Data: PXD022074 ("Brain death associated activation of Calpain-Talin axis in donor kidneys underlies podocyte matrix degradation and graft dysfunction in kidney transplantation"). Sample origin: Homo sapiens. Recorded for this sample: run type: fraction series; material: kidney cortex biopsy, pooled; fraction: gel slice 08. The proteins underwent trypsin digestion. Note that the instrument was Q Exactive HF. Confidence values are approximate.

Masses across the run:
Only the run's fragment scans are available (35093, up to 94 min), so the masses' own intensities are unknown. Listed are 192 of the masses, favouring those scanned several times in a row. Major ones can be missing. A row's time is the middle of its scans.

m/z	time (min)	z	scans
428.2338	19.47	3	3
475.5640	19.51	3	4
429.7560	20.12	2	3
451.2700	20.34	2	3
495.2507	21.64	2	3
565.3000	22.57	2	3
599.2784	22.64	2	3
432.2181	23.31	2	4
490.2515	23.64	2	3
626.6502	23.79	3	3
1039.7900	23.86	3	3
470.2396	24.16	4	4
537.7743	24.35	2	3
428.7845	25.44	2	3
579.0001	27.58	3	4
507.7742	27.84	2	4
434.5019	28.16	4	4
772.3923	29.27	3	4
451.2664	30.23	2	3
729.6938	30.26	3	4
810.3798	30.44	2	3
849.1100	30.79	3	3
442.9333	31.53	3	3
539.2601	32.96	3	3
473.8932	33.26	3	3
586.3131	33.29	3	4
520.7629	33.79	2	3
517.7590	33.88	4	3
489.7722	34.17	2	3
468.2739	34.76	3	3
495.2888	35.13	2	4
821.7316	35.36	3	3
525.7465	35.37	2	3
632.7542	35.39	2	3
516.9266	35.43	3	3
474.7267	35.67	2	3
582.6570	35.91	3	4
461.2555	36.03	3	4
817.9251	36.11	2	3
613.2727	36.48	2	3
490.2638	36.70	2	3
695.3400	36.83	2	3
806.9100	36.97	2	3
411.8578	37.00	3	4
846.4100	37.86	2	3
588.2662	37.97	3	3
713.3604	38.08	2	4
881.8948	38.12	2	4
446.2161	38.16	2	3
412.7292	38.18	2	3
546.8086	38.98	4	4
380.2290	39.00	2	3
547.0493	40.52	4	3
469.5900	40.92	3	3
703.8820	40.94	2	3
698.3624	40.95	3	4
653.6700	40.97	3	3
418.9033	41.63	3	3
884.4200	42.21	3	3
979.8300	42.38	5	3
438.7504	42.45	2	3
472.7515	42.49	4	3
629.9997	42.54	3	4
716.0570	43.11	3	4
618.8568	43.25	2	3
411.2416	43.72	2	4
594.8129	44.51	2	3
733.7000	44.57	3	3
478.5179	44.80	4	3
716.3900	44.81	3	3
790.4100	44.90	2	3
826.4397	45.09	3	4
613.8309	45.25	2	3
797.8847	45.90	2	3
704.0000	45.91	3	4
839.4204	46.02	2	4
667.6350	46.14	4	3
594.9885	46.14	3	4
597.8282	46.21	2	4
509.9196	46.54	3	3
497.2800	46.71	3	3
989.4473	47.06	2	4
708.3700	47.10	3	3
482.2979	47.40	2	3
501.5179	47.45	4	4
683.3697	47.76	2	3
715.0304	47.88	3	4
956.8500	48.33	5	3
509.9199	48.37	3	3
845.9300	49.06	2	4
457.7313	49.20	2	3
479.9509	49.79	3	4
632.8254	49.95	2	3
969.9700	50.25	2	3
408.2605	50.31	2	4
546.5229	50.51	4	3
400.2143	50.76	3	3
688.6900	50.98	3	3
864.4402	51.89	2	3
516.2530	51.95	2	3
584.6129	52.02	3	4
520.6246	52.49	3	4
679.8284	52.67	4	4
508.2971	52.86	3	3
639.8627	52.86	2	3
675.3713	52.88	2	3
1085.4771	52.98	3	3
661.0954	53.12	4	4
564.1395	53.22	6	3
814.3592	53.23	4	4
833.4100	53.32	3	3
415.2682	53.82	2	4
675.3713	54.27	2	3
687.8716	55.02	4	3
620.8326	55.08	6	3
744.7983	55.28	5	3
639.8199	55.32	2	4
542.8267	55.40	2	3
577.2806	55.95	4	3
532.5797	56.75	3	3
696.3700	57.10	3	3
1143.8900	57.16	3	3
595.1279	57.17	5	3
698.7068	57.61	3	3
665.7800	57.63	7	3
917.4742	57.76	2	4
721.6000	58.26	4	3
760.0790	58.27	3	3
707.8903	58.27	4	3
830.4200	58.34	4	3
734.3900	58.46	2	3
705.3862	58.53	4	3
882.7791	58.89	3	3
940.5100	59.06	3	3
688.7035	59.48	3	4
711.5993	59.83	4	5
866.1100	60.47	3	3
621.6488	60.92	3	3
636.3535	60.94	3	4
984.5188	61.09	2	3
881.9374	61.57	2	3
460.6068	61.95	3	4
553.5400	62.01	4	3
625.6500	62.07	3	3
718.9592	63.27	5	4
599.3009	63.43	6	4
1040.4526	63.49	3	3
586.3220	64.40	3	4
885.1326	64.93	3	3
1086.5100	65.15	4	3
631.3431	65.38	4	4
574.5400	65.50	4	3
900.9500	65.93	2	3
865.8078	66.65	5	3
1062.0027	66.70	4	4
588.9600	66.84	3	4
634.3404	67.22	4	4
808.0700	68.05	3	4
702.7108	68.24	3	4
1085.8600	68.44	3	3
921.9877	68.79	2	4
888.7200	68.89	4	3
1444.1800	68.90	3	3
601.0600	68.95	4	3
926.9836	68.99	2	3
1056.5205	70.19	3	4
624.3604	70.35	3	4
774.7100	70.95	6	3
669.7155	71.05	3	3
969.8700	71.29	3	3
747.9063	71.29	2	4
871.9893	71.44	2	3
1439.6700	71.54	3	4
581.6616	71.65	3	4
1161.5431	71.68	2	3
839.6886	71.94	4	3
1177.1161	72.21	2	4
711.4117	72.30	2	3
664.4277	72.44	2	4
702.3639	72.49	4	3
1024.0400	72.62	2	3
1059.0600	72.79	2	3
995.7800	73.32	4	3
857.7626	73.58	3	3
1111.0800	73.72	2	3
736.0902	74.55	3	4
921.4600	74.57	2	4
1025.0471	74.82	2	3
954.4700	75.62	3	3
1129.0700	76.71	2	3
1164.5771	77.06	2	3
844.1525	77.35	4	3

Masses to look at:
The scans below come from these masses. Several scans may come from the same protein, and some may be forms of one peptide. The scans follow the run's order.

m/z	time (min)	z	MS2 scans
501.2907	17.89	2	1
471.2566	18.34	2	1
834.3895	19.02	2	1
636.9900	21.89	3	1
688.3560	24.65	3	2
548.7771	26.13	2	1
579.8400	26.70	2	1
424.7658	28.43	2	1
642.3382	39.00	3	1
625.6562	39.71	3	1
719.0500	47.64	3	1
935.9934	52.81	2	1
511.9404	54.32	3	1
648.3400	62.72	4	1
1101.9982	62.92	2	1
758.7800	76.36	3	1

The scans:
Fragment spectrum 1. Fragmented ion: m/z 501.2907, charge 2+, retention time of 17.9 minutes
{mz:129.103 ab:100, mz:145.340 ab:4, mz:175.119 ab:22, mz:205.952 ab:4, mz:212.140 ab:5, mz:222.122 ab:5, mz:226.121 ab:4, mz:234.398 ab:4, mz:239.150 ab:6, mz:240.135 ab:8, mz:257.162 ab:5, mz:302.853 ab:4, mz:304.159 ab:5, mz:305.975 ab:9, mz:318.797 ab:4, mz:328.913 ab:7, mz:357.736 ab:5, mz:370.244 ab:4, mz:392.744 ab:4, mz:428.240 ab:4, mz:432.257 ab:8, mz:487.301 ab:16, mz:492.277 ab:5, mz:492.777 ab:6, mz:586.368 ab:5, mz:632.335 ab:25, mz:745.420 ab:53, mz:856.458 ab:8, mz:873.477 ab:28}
Assigned peaks:
175.119	y(1)
304.159	y(2)
432.257	y(3)
632.335	y(5)
745.420	y(6)
873.477	y(7)
257.162	b(2)
370.244	b(3)
856.458	y(7)-NH3
428.240	y(7)-H2O^2
239.150	b(2)-H2O
240.135	b(2)-NH3
212.140	b(4)-H2O^2
492.777	p-NH3^2
Rank 1: KQLAEKER (0.99)

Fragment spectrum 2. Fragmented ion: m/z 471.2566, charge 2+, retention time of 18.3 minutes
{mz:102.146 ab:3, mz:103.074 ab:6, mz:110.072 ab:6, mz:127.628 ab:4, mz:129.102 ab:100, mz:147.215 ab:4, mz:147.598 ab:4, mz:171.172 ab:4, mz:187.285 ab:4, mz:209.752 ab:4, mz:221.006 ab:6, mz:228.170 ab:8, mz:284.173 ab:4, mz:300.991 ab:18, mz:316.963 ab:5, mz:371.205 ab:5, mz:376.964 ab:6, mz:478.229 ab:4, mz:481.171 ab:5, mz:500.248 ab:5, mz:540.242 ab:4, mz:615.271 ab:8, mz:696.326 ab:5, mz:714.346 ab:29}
Assigned peaks:
284.173	y(2)
371.205	y(3)
500.248	y(4)
615.271	y(5)
714.346	y(6)
228.170	b(2)
129.102	y(1)-H2O
696.326	y(6)-H2O
110.072	imm. H
Rank 1: VKVDESHK (0.99)

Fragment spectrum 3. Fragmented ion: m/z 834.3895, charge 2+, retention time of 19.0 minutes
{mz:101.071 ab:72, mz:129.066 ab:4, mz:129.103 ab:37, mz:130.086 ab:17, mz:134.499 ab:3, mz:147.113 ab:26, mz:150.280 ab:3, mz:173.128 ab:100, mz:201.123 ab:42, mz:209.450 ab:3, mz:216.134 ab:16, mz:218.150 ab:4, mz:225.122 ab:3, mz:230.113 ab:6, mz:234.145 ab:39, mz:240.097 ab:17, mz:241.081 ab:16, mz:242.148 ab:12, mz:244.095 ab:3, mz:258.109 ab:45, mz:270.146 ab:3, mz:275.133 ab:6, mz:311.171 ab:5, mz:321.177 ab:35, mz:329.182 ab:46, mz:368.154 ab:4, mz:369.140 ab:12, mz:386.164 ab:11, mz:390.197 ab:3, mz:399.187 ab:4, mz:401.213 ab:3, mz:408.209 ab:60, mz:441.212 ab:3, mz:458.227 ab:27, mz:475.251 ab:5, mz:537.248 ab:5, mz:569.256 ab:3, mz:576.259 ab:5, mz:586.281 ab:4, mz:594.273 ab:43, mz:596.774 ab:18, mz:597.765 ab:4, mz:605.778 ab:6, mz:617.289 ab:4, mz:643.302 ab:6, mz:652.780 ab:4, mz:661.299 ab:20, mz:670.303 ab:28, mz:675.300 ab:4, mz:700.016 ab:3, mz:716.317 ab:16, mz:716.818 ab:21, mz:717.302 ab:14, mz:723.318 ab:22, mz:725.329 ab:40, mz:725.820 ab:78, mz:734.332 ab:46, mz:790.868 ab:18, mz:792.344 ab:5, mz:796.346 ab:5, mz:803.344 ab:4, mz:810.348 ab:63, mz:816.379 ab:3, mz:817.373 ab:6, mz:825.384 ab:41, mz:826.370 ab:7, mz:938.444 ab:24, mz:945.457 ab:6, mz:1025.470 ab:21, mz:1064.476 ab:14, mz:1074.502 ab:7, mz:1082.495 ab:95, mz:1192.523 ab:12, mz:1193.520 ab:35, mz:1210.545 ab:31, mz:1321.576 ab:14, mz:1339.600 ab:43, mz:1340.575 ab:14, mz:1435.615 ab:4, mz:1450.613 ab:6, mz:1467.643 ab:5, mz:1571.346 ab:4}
Assigned peaks:
147.113	y(1)
234.145	y(2)
321.177	y(3)
408.209	y(4)
537.248	y(5)
594.273	y(6)
723.318	y(7)
810.348	y(8)
938.444	y(9)
1025.470	y(10)
1082.495	y(11)
1210.545	y(12)
605.778	y(12)^2
1339.600	y(13)
670.303	y(13)^2
1467.643	y(14)
734.332	y(14)^2
790.868	y(15)^2
201.123	b(2)
329.182	b(3)
458.227	b(4)
586.281	b(5)
643.302	b(6)
945.457	b(9)
1074.502	b(10)
129.103	y(1)-H2O
130.086	y(1)-NH3
216.134	y(2)-H2O
390.197	y(4)-H2O
576.259	y(6)-H2O
792.344	y(8)-H2O
1064.476	y(11)-H2O
1193.520	y(12)-NH3
596.774	y(12)-H2O^2
1321.576	y(13)-H2O
661.299	y(13)-H2O^2
1450.613	y(14)-NH3
725.329	y(14)-H2O^2
725.820	y(14)-NH3^2
311.171	b(3)-H2O
569.256	b(5)-NH3
173.128	a(2)
825.384	p-H2O^2
230.113	internal QE-CO
240.097	internal QE-H2O
242.148	internal LQ
258.109	internal QE
368.154	internal QEQ-H2O
386.164	internal QEQ
401.213	internal QGSK
101.071	imm. Q
Rank 1: SLQEQGSKSEGESSSK (0.99)

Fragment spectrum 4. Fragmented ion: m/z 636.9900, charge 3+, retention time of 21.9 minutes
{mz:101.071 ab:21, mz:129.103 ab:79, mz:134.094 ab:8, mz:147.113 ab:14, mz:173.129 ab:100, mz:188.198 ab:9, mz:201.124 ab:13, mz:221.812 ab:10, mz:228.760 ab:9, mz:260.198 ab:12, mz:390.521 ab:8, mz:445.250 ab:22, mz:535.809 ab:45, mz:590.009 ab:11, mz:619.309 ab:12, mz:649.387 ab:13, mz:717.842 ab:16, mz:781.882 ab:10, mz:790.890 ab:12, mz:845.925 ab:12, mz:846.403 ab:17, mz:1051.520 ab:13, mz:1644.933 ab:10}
Against scan 3, the neutral mass is about 241.18 Da heavier. Recurring here: scan 3's b(2) and y(1). Moved by the same mass, divided by the ion's charge: that scan's y(4) to 649.387 (y(6) here), y(8) to 1051.520 (y(10) here), y(13)^2 to 790.890 (y(15)^2 here).
Assigned peaks:
147.113	y(1)
260.198	y(2)
649.387	y(6)
1051.520	y(10)
790.890	y(15)^2
201.124	b(2)
129.103	y(1)-H2O
781.882	y(15)-H2O^2
845.925	y(16)-H2O^2
846.403	y(16)-NH3^2
173.129	a(2)
101.071	imm. Q
Rank 1: SLQEQGSKSEGESSSKLK (0.90)

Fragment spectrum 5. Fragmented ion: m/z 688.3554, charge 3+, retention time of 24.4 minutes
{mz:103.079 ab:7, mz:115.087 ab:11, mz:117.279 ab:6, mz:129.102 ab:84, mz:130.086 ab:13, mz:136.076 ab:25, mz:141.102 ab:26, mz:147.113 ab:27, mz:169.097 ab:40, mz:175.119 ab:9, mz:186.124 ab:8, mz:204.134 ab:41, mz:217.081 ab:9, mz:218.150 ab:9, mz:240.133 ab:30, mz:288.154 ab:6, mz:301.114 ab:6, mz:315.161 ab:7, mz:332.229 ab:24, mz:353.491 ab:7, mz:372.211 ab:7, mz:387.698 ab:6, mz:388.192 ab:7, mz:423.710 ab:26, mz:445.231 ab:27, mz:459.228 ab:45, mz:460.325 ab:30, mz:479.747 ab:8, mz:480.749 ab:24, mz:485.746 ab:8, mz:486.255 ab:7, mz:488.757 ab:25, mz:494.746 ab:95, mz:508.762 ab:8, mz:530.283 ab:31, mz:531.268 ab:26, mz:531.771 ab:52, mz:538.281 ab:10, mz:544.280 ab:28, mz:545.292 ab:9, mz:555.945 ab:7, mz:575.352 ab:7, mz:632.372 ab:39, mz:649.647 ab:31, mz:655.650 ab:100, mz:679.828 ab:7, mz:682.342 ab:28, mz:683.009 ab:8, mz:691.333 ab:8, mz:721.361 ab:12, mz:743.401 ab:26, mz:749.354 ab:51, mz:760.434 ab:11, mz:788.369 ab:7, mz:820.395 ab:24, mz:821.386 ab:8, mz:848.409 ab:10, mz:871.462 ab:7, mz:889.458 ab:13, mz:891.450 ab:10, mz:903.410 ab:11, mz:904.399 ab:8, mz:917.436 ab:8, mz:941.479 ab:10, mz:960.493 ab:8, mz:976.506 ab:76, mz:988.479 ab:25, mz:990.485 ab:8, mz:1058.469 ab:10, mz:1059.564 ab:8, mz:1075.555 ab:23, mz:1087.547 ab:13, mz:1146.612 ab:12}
Assigned peaks: no ion series assigned
Rank 1: unidentified

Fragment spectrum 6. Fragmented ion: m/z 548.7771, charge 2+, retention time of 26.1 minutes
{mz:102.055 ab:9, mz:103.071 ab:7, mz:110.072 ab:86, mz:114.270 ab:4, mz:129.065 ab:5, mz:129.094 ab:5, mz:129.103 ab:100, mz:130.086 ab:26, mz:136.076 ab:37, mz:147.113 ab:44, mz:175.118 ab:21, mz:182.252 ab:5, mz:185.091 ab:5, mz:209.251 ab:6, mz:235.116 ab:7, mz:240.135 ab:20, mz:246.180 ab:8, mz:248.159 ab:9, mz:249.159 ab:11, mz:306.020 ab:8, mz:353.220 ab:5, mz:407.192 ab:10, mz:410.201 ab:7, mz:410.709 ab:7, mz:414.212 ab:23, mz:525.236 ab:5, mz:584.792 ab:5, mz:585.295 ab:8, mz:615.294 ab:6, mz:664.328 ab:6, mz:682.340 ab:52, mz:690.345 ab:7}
Assigned peaks:
147.113	y(1)
615.294	y(5)
240.135	b(2)
353.220	b(3)
129.103	y(1)-H2O
130.086	y(1)-NH3
102.055	imm. E
110.072	imm. H
Rank 1: [Gln->pyro-Glu]-QKLEAHMEK (0.90); else YLHPSSYTK via the M+1 peak (0.05)
Different peptides fit this precursor.

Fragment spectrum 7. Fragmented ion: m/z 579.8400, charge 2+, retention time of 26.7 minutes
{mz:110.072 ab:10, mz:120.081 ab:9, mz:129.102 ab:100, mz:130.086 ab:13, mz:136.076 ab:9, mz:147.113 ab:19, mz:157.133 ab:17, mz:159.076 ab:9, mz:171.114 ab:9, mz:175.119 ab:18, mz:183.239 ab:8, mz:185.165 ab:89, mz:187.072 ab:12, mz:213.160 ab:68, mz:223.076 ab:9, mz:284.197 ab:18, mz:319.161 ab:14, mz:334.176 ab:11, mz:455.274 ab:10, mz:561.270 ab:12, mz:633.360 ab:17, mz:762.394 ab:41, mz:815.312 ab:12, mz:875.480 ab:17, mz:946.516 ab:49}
Assigned peaks:
147.113	y(1)
633.360	y(5)
762.394	y(6)
875.480	y(7)
946.516	y(8)
213.160	b(2)
284.197	b(3)
129.102	y(1)-H2O
130.086	y(1)-NH3
185.165	a(2)
Rank 1: VLAIETKQEK (0.99)

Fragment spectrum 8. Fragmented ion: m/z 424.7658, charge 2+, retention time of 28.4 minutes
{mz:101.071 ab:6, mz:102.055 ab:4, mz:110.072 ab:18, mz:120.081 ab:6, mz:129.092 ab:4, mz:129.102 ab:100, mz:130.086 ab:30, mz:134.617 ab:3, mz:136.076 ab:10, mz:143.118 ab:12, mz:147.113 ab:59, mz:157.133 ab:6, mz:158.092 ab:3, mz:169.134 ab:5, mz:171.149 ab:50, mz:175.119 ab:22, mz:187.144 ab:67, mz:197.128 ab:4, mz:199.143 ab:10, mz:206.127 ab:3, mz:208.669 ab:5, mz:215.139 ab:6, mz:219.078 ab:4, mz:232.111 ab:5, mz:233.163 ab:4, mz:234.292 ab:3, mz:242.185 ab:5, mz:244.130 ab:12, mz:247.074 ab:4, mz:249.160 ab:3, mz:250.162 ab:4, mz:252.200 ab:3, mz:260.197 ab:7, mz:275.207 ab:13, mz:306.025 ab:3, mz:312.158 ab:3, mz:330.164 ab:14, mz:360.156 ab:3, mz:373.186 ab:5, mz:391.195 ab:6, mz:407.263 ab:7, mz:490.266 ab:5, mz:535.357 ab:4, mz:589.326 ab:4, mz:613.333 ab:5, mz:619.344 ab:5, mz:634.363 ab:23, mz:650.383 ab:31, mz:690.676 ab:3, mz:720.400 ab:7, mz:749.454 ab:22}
Assigned peaks:
147.113	y(1)
260.197	y(2)
407.263	y(3)
535.357	y(4)
650.383	y(5)
749.454	y(6)
199.143	b(2)
589.326	b(5)
129.102	y(1)-H2O
130.086	y(1)-NH3
242.185	y(2)-H2O
171.149	a(2)
391.195	internal DKF
490.266	internal VDKF
120.081	imm. F
Rank 1: VVDKFIK (0.99)

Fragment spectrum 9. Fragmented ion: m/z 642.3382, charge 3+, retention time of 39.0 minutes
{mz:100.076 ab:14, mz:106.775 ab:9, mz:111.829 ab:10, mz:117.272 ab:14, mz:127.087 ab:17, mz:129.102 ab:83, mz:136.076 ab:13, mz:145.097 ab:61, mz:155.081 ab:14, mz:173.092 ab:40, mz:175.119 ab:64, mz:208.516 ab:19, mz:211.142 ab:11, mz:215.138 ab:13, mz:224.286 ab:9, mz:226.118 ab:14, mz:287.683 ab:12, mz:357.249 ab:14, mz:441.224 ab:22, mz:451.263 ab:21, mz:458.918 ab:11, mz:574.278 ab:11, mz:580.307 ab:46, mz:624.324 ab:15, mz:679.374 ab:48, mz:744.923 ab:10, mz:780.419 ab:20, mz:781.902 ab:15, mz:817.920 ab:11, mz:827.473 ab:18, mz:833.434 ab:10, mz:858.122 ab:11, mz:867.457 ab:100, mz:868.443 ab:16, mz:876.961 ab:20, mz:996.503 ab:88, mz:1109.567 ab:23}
Assigned peaks:
175.119	y(1)
451.263	y(3)
580.307	y(4)
679.374	y(5)
780.419	y(6)
867.457	y(7)
996.503	y(8)
1109.567	y(9)
833.434	y(14)^2
876.961	y(15)^2
173.092	b(2)
574.278	b(6)
868.443	y(15)-NH3^2
155.081	b(2)-H2O
145.097	a(2)
136.076	imm. Y
Rank 1: ATSDKANKLESTVEIYR (0.99)

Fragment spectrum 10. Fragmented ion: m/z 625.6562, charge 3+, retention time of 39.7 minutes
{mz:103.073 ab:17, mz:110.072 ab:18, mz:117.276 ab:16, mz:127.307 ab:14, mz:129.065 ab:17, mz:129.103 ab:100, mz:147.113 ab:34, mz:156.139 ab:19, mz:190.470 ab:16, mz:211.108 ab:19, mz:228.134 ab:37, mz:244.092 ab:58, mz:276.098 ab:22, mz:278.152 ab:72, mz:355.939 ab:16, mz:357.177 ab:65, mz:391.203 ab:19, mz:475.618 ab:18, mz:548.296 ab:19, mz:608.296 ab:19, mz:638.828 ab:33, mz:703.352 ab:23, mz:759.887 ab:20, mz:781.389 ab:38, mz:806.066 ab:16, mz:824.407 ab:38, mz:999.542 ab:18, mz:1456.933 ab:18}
Assigned peaks:
147.113	y(1)
278.152	y(2)
638.828	y(11)^2
703.352	y(12)^2
759.887	y(13)^2
824.407	y(14)^2
228.134	b(2)
357.177	b(3)
129.103	y(1)-H2O
211.108	b(2)-NH3
244.092	internal NE
Rank 1: INELEAALQKKDEDMK (0.90)

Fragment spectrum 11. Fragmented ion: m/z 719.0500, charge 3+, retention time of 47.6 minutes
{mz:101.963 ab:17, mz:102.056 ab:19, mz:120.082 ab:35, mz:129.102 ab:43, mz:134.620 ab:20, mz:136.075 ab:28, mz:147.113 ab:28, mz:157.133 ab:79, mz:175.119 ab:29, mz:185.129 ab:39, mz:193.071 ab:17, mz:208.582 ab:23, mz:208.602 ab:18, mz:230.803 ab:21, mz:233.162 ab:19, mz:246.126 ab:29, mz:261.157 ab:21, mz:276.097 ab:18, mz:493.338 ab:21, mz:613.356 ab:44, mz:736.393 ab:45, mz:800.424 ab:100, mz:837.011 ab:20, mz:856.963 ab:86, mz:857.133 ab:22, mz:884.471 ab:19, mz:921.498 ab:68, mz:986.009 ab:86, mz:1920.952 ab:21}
Assigned peaks:
175.119	y(1)
736.393	y(12)^2
800.424	y(13)^2
856.963	y(14)^2
921.498	y(15)^2
986.009	y(16)^2
185.129	b(2)
157.133	a(2)
102.056	imm. E
Rank 1: ALEELQEALAEKEELRQR (0.90)

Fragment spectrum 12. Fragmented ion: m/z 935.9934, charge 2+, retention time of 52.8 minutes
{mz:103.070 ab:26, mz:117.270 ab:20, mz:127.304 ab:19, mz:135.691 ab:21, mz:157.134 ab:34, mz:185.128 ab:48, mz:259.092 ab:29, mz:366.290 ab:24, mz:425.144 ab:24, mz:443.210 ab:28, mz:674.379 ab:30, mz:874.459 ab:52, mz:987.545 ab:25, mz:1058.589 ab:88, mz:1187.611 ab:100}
Assigned peaks:
674.379	y(5)
874.459	y(7)
987.545	y(8)
1058.589	y(9)
1187.611	y(10)
185.128	b(2)
443.210	b(4)
157.134	a(2)
259.092	internal EE
Rank 1: ALEELQEALAEKEELR (0.90)

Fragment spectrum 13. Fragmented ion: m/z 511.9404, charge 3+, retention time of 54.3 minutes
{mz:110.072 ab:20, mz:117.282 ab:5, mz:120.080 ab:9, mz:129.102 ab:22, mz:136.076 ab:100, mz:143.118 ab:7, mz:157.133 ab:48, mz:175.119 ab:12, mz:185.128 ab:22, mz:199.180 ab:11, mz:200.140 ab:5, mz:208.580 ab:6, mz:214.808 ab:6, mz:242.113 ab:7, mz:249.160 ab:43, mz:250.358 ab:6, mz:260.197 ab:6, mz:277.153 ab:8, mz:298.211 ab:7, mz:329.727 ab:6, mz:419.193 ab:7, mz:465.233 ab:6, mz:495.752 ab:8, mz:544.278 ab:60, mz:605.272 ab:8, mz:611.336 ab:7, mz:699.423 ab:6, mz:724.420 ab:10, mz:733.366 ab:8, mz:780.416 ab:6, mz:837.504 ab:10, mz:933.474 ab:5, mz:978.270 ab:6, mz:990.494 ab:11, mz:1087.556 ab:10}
Assigned peaks:
175.119	y(1)
419.193	y(3)
605.272	y(4)
733.366	y(5)
933.474	y(7)
990.494	y(8)
495.752	y(8)^2
1087.556	y(9)
544.278	y(9)^2
277.153	b(2)
249.160	a(2)
242.113	internal PGS
136.076	imm. Y
Rank 1: YLGLPGSLKWEDR (0.99)

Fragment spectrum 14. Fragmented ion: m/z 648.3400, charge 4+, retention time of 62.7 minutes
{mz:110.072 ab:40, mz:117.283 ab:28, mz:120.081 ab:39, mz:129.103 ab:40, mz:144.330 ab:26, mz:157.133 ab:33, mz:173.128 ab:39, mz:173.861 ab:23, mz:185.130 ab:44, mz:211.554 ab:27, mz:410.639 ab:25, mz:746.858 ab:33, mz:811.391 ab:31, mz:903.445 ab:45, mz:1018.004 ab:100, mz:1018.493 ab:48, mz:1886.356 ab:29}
Assigned peaks:
746.858	y(12)^2
811.391	y(13)^2
903.445	y(15)^2
1018.004	y(17)^2
185.130	b(2)
129.103	y(1)-H2O
157.133	a(2)
110.072	imm. H
120.081	imm. F
Rank 1: LAGSLLTQALESHAEGFRERFEK via the M+1 peak (0.55)

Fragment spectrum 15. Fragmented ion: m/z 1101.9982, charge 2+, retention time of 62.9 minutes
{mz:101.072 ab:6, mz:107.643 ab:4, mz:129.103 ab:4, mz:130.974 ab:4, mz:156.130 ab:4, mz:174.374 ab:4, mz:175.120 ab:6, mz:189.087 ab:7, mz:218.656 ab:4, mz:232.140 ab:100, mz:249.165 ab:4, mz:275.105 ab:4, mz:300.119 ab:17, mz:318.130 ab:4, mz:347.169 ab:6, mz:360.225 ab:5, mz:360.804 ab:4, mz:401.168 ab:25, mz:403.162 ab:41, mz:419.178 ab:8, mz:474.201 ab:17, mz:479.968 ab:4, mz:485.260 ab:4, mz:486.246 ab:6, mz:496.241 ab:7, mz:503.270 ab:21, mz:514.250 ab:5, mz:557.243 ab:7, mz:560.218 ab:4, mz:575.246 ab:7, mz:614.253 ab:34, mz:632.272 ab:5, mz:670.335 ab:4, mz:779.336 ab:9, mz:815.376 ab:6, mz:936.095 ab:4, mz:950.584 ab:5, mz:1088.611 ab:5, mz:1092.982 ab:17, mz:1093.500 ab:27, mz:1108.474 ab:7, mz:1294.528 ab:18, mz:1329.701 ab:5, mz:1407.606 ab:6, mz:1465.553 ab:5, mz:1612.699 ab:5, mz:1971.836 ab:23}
Assigned peaks:
175.120	y(1)
232.140	y(2)
347.169	y(3)
503.270	y(4)
275.105	b(2)
403.162	b(3)
474.201	b(4)
575.246	b(5)
632.272	b(6)
779.336	b(7)
1971.836	b(16)
485.260	y(4)-H2O
486.246	y(4)-NH3
1108.474	y(9)-NH3
557.243	b(5)-H2O
614.253	b(6)-H2O
1092.982	p-H2O^2
101.072	imm. Q
Rank 1: [Gln->pyro-Glu]-QYQATGFLWEQYSDRDGR (0.99)

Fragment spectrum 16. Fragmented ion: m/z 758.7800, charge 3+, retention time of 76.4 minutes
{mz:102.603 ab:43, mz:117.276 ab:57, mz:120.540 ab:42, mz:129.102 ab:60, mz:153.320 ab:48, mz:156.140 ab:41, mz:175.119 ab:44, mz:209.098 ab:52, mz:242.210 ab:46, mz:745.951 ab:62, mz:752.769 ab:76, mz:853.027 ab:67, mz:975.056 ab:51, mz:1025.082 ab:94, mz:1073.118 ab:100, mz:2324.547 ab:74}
Assigned peaks:
175.119	y(1)
745.951	y(13)^2
853.027	y(15)^2
975.056	y(17)^2
1073.118	y(19)^2
752.769	p-NH3^3
Rank 1: KPVEDITPPRLEALLELALR via the M+1 peak (0.90)

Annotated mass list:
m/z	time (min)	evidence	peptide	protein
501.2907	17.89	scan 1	KQLAEKER	HOOK1
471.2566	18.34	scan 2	VKVDESHK	KTN1
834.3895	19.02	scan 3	SLQEQGSKSEGESSSK	HOOK1
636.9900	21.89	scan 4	SLQEQGSKSEGESSSKLK	HOOK1
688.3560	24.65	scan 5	unlabelled	-
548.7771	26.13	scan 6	[Gln->pyro-Glu]-QKLEAHMEK	HOOK1
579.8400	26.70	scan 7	VLAIETKQEK	TUBGCP2
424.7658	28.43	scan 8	VVDKFIK	COG4
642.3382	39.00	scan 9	ATSDKANKLESTVEIYR	HOOK1
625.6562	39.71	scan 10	INELEAALQKKDEDMK	HOOK1
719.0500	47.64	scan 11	ALEELQEALAEKEELRQR	HOOK1
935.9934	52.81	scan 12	ALEELQEALAEKEELR	HOOK1
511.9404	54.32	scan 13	YLGLPGSLKWEDR	MOGS
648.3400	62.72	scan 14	LAGSLLTQALESHAEGFRERFEK via the M+1 peak (uncertain)	MOGS, if the peptide is right
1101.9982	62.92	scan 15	[Gln->pyro-Glu]-QYQATGFLWEQYSDRDGR	MOGS
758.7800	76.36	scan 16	KPVEDITPPRLEALLELALR via the M+1 peak	TUBGCP2

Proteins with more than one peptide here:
- Scans 1, 3, 4, 6, 9, 10, 11 and 12: 8 peptides of Protein Hook homolog 1 (HOOK1, Q9UJC3). These scans cover residues 183-200, 311-327, 530-556, 585-600 and 636-643 of its 728 residues.
- Scans 7 and 16: 2 peptides of Gamma-tubulin complex component 2 (TUBGCP2, Q9BSJ2). These scans cover residues 541-560 and 589-598 of its 902 residues.
- Scans 13 and 15: 2 peptides of Mannosyl-oligosaccharide glucosidase (MOGS, Q13724). These scans cover residues 297-309 and 798-815 of its 837 residues. Scan 14 may belong here too.